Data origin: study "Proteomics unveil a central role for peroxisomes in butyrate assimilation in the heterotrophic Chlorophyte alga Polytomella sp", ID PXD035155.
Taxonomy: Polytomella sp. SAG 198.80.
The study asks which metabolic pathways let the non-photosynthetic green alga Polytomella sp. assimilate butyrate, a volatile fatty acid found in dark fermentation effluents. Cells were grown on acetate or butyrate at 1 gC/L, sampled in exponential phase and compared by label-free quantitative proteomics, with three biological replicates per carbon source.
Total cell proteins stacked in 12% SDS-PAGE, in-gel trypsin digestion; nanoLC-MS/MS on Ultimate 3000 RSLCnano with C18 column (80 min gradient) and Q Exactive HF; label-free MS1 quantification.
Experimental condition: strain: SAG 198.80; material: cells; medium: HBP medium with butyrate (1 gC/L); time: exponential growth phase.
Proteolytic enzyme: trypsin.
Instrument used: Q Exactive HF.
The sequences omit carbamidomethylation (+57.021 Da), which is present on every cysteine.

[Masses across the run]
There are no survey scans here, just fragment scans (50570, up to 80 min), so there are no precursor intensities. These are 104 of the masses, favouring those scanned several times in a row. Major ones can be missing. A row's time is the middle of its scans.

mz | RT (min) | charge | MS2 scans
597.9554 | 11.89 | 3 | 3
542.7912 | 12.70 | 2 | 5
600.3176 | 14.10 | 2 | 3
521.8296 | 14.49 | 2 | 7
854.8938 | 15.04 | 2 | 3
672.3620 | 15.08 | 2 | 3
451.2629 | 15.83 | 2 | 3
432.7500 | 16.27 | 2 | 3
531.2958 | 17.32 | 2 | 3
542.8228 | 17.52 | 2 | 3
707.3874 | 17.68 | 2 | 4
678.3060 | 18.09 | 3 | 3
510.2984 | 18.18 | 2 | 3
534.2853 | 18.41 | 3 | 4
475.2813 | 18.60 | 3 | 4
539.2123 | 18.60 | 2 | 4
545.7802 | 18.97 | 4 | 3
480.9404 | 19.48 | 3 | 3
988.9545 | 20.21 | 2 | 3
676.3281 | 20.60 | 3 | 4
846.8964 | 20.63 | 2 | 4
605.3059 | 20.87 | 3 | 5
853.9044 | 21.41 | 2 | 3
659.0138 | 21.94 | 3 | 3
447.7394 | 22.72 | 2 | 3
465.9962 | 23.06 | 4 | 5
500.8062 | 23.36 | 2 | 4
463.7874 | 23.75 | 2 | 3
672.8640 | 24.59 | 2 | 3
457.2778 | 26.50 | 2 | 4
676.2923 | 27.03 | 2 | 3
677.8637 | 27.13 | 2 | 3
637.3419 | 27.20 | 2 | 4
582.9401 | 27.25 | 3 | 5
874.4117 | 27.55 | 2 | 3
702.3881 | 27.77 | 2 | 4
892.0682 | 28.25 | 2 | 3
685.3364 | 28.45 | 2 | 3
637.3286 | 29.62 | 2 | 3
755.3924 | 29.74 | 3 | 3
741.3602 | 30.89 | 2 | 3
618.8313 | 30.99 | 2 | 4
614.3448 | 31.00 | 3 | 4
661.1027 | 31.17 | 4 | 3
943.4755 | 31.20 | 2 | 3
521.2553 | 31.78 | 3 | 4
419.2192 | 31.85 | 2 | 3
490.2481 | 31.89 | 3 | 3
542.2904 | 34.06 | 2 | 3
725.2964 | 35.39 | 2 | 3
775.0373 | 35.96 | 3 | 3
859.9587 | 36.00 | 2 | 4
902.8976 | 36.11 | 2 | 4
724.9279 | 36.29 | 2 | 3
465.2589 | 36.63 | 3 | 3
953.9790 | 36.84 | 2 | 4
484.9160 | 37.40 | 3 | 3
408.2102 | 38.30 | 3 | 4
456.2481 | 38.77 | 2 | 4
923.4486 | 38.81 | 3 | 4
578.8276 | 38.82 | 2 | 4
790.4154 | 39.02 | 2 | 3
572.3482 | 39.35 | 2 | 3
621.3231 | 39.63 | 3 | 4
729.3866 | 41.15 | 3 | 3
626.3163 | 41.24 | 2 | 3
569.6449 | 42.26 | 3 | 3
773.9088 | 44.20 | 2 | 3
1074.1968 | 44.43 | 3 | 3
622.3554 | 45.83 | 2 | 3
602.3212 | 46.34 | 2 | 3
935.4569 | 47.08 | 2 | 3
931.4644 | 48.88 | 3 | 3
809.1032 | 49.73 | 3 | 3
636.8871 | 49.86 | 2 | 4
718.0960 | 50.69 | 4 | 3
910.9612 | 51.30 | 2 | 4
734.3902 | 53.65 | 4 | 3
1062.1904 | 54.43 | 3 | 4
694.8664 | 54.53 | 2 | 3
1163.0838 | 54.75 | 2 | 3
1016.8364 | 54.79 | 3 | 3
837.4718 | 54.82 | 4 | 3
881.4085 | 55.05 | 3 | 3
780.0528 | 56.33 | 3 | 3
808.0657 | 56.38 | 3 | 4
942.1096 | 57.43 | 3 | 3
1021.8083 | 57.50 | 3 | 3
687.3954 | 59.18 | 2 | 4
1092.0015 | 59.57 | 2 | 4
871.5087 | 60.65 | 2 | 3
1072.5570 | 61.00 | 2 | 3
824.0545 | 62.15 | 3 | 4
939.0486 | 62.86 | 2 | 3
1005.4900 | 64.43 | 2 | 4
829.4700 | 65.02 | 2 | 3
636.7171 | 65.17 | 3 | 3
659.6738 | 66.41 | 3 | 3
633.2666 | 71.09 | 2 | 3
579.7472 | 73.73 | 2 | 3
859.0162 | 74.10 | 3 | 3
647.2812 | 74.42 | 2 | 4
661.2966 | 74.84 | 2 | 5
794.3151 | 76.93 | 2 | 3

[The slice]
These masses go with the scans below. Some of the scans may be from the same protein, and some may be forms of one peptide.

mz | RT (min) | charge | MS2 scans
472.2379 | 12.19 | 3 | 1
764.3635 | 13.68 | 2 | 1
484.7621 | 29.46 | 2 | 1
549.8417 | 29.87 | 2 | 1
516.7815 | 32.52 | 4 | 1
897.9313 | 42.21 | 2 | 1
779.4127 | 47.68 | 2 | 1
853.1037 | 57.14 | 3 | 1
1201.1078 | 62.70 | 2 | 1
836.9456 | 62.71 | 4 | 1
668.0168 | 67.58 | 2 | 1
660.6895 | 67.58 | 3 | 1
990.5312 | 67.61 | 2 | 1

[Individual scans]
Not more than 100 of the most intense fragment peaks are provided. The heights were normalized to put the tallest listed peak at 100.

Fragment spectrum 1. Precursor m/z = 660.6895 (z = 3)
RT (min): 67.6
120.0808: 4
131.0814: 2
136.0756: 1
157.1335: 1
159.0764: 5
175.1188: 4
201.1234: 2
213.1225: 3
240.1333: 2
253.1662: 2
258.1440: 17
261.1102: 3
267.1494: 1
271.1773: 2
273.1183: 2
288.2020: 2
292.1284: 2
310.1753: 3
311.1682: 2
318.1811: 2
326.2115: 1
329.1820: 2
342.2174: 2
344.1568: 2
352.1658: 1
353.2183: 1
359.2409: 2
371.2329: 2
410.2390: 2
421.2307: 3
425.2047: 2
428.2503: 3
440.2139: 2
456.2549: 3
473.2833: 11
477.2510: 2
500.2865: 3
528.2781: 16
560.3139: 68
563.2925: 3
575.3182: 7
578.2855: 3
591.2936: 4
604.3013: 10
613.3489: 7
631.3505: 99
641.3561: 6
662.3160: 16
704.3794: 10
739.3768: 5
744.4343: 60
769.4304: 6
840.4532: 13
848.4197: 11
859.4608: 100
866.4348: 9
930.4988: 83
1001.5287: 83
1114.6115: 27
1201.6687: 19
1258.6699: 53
Annotated peaks: 175.12 y1 +R | 288.20 y2 +L | 359.24 y3 +A | 473.28 y4 +N | 560.31 y5 +S | 631.35 y6 +A | 744.43 y7 +L | 859.46 y8 +D | 930.50 y9 +A | 1001.53 y10 +A | 1114.61 y11 +L | 1258.67 y13 +GS | 159.08 b2 +SA | 258.14 b3 +V | 371.23 b4 +L | 428.25 b5 +G | 575.32 b6 +F | 866.43 b9 +FGS | 271.18 y2-NH3 | 342.22 y3-NH3 | 456.25 y4-NH3 | 421.23 y8-H2O^2 | 240.13 b3-H2O | 353.22 b4-H2O | 410.24 b5-H2O | 704.38 b7-H2O | 848.42 b9-H2O | 131.08 a2 | 201.12 int SL | 273.12 int ASN | 292.13 int FGS | 318.18 int LGF | 329.18 int GSLA | 344.16 int ASNA | 352.17 int GFF | 120.08 F immonium
Leading candidate: SAVLGFFGSLAADLASNALR (0.99)

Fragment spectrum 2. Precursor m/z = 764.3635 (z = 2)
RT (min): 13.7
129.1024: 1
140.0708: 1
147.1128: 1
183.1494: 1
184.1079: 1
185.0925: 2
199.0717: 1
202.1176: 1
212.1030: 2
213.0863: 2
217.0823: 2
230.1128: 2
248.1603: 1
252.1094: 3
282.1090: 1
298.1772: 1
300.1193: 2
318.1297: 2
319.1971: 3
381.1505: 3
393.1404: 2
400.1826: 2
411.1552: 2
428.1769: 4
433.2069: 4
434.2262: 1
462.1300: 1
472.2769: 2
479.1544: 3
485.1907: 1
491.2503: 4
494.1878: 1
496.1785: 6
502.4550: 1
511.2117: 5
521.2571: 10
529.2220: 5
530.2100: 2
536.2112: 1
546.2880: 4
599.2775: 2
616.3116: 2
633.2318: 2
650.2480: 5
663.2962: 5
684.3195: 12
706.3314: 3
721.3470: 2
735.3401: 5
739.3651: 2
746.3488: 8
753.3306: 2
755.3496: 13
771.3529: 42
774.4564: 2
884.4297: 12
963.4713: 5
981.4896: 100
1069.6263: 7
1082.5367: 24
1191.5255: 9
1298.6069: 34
Annotated peaks: 147.11 y1 +K | 248.16 y2 +T | 319.20 y3 +A | 434.23 y4 +D | 521.26 y5 +S | 684.32 y6 +Y | 771.35 y7 +S | 884.43 y8 +I | 981.49 y9 +P | 491.25 y9^2 | 1082.54 y10 +T | 1298.61 y12 +SE | 230.11 b2 +QT | 129.10 y1-H2O | 963.47 y9-H2O | 212.10 b2-H2O | 213.09 b2-NH3 | 300.12 b3-NH3 | 428.18 b4-H2O | 529.22 b5-H2O | 530.21 b5-NH3 | 739.37 b7-H2O | 1191.53 b11-H2O | 202.12 a2 | 755.35 p-H2O^2 | 199.07 int SE-H2O | 217.08 int SE | 298.18 int PIS | 318.13 int TSE | 663.30 int PISYSD
Leading candidate: QTSETPISYSDATK (0.99)

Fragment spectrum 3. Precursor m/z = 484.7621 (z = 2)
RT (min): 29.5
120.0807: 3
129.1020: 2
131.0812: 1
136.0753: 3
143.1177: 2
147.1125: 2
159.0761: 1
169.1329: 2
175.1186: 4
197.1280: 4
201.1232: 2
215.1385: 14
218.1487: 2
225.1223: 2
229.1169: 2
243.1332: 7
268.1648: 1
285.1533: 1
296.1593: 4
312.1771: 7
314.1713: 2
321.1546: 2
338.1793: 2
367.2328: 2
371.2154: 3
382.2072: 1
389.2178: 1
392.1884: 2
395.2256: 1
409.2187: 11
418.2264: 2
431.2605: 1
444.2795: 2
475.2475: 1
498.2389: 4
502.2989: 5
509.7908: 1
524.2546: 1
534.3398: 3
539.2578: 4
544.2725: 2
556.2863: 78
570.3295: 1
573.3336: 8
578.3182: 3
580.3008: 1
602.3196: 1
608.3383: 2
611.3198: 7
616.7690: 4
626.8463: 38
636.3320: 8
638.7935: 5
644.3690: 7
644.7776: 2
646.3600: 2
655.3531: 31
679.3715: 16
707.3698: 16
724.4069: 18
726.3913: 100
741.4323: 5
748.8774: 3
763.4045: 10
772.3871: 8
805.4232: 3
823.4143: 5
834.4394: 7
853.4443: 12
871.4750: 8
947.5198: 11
Annotated peaks: 175.12 y1 +R | 338.18 y2 +Y | 409.22 y3 +A | 556.29 y4 +F | 655.35 y5 +V | 726.39 y6 +A | 243.13 b2 +EI | 314.17 b3 +A | 321.15 y2-NH3 | 392.19 y3-NH3 | 539.26 y4-NH3 | 225.12 b2-H2O | 296.16 b3-H2O | 395.23 b4-H2O | 215.14 a2 | 389.22 int AVFA | 431.26 int IAVF | 120.08 F immonium | 136.08 Y immonium
Leading candidate: EIAVFAYR (0.99)

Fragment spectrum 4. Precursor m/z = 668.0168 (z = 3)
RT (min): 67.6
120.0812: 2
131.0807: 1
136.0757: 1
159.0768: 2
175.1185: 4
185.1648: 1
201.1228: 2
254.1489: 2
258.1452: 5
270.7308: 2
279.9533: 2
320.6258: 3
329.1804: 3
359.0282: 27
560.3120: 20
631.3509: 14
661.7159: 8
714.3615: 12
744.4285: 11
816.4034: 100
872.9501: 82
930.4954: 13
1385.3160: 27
Annotated peaks: 175.12 y1 +R | 560.31 y5 | 631.35 y6 +A | 744.43 y7 +L | 714.36 y14^2 | 816.40 y16^2 +GF | 872.95 y17^2 +L | 159.08 b2 +SA | 258.15 b3 +V | 131.08 a2 | 201.12 int SL | 329.18 int GSLA | 120.08 F immonium
Leading candidate: SAVLGFFGSLAADLASNALR with a sodium ion in place of a proton (+21.982 Da) (unlocalised) (0.40)

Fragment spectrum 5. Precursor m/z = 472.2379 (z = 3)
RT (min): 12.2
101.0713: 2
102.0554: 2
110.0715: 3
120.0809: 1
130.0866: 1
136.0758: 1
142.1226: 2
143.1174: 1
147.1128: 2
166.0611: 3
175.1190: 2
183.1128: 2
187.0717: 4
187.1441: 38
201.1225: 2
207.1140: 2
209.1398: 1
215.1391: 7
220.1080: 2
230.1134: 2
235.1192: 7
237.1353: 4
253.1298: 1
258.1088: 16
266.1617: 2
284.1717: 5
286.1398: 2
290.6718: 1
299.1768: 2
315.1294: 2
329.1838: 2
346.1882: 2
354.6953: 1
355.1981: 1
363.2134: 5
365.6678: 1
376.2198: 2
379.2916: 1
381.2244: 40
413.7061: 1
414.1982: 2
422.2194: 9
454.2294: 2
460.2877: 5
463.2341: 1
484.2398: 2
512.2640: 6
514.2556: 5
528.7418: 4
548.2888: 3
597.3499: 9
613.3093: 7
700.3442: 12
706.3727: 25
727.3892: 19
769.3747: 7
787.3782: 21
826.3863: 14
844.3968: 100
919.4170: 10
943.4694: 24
Annotated peaks: 147.11 y1 +K | 284.17 y2 +H | 381.22 y3 +P | 512.26 y4 +M | 613.31 y5 +T | 700.34 y6 +S | 787.38 y7 +S | 844.40 y8 +G | 943.47 y9 +V | 215.14 b2 +TI | 130.09 y1-NH3 | 266.16 y2-H2O | 363.21 y3-H2O | 826.39 y8-H2O | 463.23 y9-H2O^2 | 454.23 b5-H2O | 187.14 a2 | 187.07 int GE | 235.12 int PH | 258.11 int AGE | 286.14 int GEV | 102.06 E immonium | 110.07 H immonium
Leading candidate: TIAGEVGSSTMPHK (0.99)

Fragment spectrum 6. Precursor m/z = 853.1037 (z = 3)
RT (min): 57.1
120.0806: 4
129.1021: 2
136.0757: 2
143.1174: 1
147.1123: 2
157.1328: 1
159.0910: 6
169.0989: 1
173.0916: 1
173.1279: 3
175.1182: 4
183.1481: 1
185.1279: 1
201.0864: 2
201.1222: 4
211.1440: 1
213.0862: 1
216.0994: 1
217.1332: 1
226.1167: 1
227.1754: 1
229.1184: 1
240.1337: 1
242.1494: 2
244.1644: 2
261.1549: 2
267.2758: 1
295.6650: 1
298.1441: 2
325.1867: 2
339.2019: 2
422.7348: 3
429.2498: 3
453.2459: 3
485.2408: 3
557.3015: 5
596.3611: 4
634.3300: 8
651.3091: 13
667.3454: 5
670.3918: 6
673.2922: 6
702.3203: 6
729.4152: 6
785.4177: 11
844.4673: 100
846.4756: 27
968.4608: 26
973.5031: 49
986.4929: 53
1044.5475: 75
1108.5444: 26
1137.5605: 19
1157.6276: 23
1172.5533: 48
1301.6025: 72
Annotated peaks: 175.12 y1 +R | 634.33 y5 | 844.47 y7 +PI | 422.73 y7^2 | 973.50 y8 +E | 1044.55 y9 +A | 1157.63 y10 +L | 557.30 b5 | 670.39 b6 +L | 785.42 b7 +D | 986.49 b9 +NS | 1172.55 b10 +W | 1301.60 b11 +E | 651.31 b11^2 | 729.42 y6-H2O | 968.46 b9-H2O | 485.24 b9-NH3^2 | 157.13 int LA-CO | 173.09 int AT | 173.13 int TV-CO | 183.15 int PI-CO | 185.13 int LA | 201.09 int AE | 201.12 int TV | 211.14 int PI | 229.12 int DL | 242.15 int IQ | 339.20 int PIQ | 159.09 W immonium
Leading candidate: RLATDLDNSWEVLAEPIQTVMR (0.99)

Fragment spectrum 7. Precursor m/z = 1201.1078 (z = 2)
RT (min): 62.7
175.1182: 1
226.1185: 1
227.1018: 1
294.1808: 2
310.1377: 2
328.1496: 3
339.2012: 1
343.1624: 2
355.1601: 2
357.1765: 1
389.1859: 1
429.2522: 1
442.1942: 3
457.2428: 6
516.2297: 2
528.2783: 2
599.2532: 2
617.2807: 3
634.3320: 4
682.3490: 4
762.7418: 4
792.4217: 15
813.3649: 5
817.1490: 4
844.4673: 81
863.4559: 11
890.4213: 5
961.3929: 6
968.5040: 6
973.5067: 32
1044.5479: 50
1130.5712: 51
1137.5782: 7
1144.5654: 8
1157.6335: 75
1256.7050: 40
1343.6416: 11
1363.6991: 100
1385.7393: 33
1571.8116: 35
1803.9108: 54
Compared with scan 6, this peptide measures about 156.09 Da lighter. Shared peaks include scan 6's y1, y5, y7, y8, y9 and y10.
Annotated peaks: 175.12 y1 +R | 634.33 y5 | 844.47 y7 +PI | 973.51 y8 +E | 1044.55 y9 +A | 1157.63 y10 +L | 1256.71 y11 +V | 1385.74 y12 +E | 1571.81 y13 +W | 1144.57 y20^2 | 813.36 b8-NH3 | 227.10 int EP | 339.20 int PIQ | 343.16 int LDN | 528.28 int WEVL
Leading candidate: LATDLDNSWEVLAEPIQTVMR (0.99)

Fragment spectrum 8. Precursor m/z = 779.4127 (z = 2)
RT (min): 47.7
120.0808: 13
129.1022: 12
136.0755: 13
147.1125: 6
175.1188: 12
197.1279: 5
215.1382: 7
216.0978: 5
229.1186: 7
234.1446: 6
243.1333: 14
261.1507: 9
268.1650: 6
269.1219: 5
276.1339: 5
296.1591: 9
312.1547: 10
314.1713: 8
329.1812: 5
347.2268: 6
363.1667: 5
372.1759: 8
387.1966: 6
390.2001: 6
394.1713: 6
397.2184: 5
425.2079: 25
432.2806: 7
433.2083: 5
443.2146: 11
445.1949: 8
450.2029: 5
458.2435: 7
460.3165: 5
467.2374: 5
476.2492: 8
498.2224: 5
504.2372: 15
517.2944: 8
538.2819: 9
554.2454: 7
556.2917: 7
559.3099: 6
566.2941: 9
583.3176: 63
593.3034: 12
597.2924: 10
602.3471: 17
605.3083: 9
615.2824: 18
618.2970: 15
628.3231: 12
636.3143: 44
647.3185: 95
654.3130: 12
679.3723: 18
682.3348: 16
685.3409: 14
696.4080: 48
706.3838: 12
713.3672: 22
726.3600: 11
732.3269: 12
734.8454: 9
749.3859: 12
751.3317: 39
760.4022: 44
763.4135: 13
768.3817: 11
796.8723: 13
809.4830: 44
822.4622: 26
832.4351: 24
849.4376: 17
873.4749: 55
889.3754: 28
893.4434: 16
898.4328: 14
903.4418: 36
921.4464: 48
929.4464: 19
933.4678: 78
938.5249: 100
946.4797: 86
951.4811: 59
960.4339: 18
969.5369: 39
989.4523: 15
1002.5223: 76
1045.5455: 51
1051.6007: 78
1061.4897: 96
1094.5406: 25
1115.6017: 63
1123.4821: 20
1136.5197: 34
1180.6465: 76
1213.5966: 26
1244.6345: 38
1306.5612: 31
Annotated peaks: 175.12 y1 +R | 647.32 y5 | 760.40 y6 +L | 873.47 y7 +I | 1002.52 y8 +E | 1115.60 y9 +L | 1244.63 y10 +E | 679.37 y11^2 +I | 314.17 b3 +EAI | 443.21 b4 +E | 556.29 b5 +L | 685.34 b6 +E | 583.32 y5-CH4SO | 696.41 y6-CH4SO | 809.48 y7-CH4SO | 938.52 y8-CH4SO | 706.38 y12-NH3^2 | 296.16 b3-H2O | 425.21 b4-H2O | 538.28 b5-H2O | 372.18 int ELE
Leading candidate: EAIELEILPLM(+15.99)DR (0.99)

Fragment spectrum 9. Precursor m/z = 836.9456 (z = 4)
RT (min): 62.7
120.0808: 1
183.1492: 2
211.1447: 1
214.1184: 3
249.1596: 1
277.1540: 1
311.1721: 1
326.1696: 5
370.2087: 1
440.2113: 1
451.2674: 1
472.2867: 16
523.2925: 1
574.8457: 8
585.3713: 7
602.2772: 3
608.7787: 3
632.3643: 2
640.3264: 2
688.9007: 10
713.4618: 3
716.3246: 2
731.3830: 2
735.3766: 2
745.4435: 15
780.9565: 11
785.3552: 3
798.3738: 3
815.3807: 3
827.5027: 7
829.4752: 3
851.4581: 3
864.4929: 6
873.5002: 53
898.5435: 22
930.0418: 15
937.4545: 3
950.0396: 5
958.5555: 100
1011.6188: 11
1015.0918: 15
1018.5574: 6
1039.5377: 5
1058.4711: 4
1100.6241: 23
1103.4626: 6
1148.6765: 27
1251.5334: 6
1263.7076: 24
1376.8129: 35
Annotated peaks: 472.29 y4 | 585.37 y5 +L | 713.46 y6 +K | 827.50 y7 +N | 898.54 y8 +A | 1011.62 y9 +L | 1148.68 y10 +H | 574.85 y10^2 | 1263.71 y11 +D | 632.36 y11^2 | 1376.81 y12 +L | 688.90 y12^2 | 745.44 y13^2 +I | 780.96 y14^2 +A | 873.50 y16^2 +AN | 930.04 y17^2 +L | 958.56 y18^2 +G | 1015.09 y19^2 +L | 1100.62 y21^2 +GN | 214.12 b2 +VN | 311.17 b3 +P | 815.38 b7 | 829.48 y15-NH3^2 | 864.49 y16-H2O^2 | 950.04 y18-NH3^2 | 798.37 b7-NH3 | 183.15 int PI-CO | 211.14 int PI | 326.17 int PID | 370.21 int LANA | 440.21 int NPID | 602.28 int PIDFE | 716.32 int PIDFEN | 120.08 F immonium
Leading candidate: VNPIDFENSEGNLGLANAILDHLANKLPISR (0.99)

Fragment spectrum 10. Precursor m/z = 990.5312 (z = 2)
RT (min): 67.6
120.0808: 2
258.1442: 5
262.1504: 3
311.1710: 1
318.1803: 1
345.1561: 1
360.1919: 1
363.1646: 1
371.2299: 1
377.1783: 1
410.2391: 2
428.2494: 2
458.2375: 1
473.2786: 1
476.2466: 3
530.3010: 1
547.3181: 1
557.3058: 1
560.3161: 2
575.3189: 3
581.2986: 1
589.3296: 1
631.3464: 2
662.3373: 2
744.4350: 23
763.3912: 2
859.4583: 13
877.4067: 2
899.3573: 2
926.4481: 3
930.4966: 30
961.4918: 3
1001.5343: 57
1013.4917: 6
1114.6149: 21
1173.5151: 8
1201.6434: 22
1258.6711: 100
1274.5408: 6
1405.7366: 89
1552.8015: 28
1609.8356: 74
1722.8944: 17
The same neutral mass as scan 1, in a different charge state and at about the same time. Recurring here: that scan's y5, y6, y7, y8, y9, y10, y11 and y13.
Annotated peaks: 473.28 y4 | 560.32 y5 +S | 631.35 y6 +A | 744.44 y7 +L | 859.46 y8 +D | 930.50 y9 +A | 1001.53 y10 +A | 1114.61 y11 +L | 1201.64 y12 +S | 1258.67 y13 +G | 1405.74 y14 +F | 1552.80 y15 +F | 1609.84 y16 +G | 1722.89 y17 +L | 258.14 b3 +SAV | 371.23 b4 +L | 428.25 b5 +G | 575.32 b6 +F | 410.24 b5-H2O | 557.31 b6-H2O | 547.32 a6 | 318.18 int LGF | 120.08 F immonium
Leading candidate: SAVLGFFGSLAADLASNALR (0.99)
Apparently also in the isolation window: GILGFTDEQVVSSDFTTCSYSSIVDSR, 3+, precursor 990.79. Ions: 262.15 y2 | 377.18 y3 | 476.25 y4 | 589.33 b6 | 763.39 y7 | 926.45 y8 | 1013.49 y9 | 1173.52 y10

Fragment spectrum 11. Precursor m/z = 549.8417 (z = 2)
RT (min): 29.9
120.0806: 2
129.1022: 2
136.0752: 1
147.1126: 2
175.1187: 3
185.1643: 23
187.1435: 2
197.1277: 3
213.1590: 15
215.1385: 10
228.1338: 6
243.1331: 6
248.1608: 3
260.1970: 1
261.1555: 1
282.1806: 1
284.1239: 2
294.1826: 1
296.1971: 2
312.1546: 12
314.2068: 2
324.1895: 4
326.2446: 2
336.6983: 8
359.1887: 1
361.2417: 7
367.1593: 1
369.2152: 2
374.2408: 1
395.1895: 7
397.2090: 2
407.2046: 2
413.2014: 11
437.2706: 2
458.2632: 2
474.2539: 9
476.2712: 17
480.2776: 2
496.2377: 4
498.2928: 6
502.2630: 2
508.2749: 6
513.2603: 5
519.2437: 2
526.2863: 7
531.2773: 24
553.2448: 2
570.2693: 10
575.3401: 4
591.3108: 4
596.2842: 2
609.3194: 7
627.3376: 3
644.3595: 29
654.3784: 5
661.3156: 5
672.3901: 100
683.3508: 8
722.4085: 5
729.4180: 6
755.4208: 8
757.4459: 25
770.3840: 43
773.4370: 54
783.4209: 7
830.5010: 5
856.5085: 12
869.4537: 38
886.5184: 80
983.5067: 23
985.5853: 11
Annotated peaks: 147.11 y1 +K | 260.20 y2 +L | 361.24 y3 +T | 476.27 y4 +D | 575.34 y5 +V | 672.39 y6 +P | 336.70 y6^2 | 773.44 y7 +T | 886.52 y8 +L | 985.59 y9 +V | 213.16 b2 +IV | 326.24 b3 +L | 129.10 y1-H2O | 458.26 y4-H2O | 654.38 y6-H2O | 755.42 y7-H2O | 185.16 a2 | 187.14 int LT-CO | 197.13 int PV | 215.14 int LT | 296.20 int VLT-H2O | 312.15 int PVD | 314.21 int VLT | 413.20 int TPVD | 526.29 int PVDTL
Leading candidate: IVLTPVDTLK (0.99)

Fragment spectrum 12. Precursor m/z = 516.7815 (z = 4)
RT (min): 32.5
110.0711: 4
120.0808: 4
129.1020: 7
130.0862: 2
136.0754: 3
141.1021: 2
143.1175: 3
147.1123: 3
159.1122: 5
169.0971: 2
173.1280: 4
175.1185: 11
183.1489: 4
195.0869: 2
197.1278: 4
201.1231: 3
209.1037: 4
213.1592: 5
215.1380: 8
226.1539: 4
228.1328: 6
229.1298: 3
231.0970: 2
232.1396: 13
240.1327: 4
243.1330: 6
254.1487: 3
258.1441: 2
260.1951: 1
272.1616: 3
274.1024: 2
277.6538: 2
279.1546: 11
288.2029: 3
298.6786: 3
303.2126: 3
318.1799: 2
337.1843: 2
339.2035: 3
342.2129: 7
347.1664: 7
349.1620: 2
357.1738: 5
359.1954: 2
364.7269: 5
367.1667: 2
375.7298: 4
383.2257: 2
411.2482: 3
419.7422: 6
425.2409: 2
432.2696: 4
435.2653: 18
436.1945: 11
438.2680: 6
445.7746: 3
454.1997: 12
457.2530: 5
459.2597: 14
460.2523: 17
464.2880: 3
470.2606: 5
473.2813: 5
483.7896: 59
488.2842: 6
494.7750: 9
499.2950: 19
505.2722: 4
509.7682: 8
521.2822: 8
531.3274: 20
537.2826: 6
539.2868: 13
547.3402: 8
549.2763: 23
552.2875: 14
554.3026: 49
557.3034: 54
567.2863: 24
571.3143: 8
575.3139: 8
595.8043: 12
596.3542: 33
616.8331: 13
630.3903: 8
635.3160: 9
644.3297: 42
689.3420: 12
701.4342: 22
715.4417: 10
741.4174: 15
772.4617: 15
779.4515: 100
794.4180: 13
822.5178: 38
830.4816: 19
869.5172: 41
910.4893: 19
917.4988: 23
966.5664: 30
Annotated peaks: 175.12 y1 +R | 232.14 y2 +G | 347.17 y3 +D | 460.25 y4 +L | 557.30 y5 +P | 279.15 y5^2 | 644.33 y6 +S | 209.10 b2 +AH | 575.31 b10^2 | 539.29 y5-H2O | 509.77 b9-H2O^2 | 616.83 b11-H2O^2 | 794.42 b15-NH3^2 | 110.07 H immonium
Leading candidate: AHNKLELTELTAVSPLDGR (0.90)

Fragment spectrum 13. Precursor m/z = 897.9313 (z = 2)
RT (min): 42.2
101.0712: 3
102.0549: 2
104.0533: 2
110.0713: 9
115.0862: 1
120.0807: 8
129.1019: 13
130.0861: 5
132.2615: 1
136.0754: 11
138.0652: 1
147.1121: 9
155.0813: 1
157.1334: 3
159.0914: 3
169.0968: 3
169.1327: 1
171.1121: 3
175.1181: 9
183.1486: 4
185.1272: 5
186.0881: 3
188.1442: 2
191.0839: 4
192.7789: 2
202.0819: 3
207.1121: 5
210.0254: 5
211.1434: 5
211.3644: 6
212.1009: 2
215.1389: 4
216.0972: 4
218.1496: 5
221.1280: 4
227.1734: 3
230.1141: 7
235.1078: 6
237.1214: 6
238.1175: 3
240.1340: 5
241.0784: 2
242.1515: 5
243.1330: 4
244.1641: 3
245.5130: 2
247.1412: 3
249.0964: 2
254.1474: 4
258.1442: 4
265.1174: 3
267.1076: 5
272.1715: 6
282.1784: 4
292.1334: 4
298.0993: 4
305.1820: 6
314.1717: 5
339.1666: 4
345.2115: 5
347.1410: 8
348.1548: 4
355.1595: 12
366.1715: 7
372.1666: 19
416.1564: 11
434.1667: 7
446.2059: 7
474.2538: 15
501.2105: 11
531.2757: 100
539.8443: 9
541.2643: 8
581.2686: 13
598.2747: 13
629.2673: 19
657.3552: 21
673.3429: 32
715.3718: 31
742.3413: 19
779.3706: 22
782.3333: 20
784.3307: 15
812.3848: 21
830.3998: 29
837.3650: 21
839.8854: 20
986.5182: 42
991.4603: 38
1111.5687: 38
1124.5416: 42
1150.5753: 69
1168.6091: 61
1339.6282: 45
Annotated peaks: 147.11 y1 +K | 218.15 y2 +A | 305.18 y3 +S | 531.28 y5 +PE | 986.52 y10 | 347.14 b3 +SMQ | 434.17 b4 +S | 129.10 y1-H2O | 130.09 y1-NH3 | 416.16 b4-H2O | 191.08 a2 | 101.07 Q immonium | 102.05 E immonium | 104.05 M immonium | 120.08 F immonium
Leading candidate: SMQSFVEGVEGLPESAK (0.35)

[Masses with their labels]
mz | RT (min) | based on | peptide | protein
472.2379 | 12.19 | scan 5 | TIAGEVGSSTMPHK | Adenylosuccinate lyase (A0A7S0Y9W8)
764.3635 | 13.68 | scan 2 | QTSETPISYSDATK | Mitochondrial carrier protein (A0A7S0USL9)
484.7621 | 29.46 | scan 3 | EIAVFAYR | Adenylosuccinate lyase (A0A7S0Y9W8)
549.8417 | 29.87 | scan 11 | IVLTPVDTLK | Mitochondrial carrier protein (A0A7S0USL9)
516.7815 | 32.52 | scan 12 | AHNKLELTELTAVSPLDGR | Adenylosuccinate lyase (A0A7S0Y9W8)
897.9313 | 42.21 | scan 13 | SMQSFVEGVEGLPESAK (only a guess) | Adenylosuccinate lyase (A0A7S0Y9W8), if the peptide is right
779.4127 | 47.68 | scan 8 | EAIELEILPLM(+15.99)DR | Adenylosuccinate lyase (A0A7S0Y9W8)
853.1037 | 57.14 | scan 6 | RLATDLDNSWEVLAEPIQTVMR | Adenylosuccinate lyase (A0A7S0Y9W8)
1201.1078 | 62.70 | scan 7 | LATDLDNSWEVLAEPIQTVMR | Adenylosuccinate lyase (A0A7S0Y9W8)
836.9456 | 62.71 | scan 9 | VNPIDFENSEGNLGLANAILDHLANKLPISR | Adenylosuccinate lyase (A0A7S0Y9W8)
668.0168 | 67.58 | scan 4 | SAVLGFFGSLAADLASNALR, carrying a sodium ion in place of a proton (+21.982 Da) at an undetermined site (only a guess) | Mitochondrial carrier protein (A0A7S0USL9), if the peptide is right
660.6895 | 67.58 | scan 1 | SAVLGFFGSLAADLASNALR | Mitochondrial carrier protein (A0A7S0USL9)
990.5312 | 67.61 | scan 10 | SAVLGFFGSLAADLASNALR | Mitochondrial carrier protein (A0A7S0USL9)

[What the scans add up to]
- Scans 1, 2, 10 and 11: 3 peptides of Mitochondrial carrier protein (PPAR00522_LOCUS7139, A0A7S0USL9, Polytomella parva). These scans cover residues 123-132, 202-221 and 228-241 of its 287 residues. Scan 4 may belong here too.
- Scans 3, 5, 6, 7, 8, 9 and 12: 7 peptides of Adenylosuccinate lyase (PPAR00522_LOCUS1278, A0A7S0Y9W8, Polytomella parva). These scans cover residues 54-72, 194-206, 240-247, 345-389 and 430-451 of its 517 residues. Scan 13 may belong here too.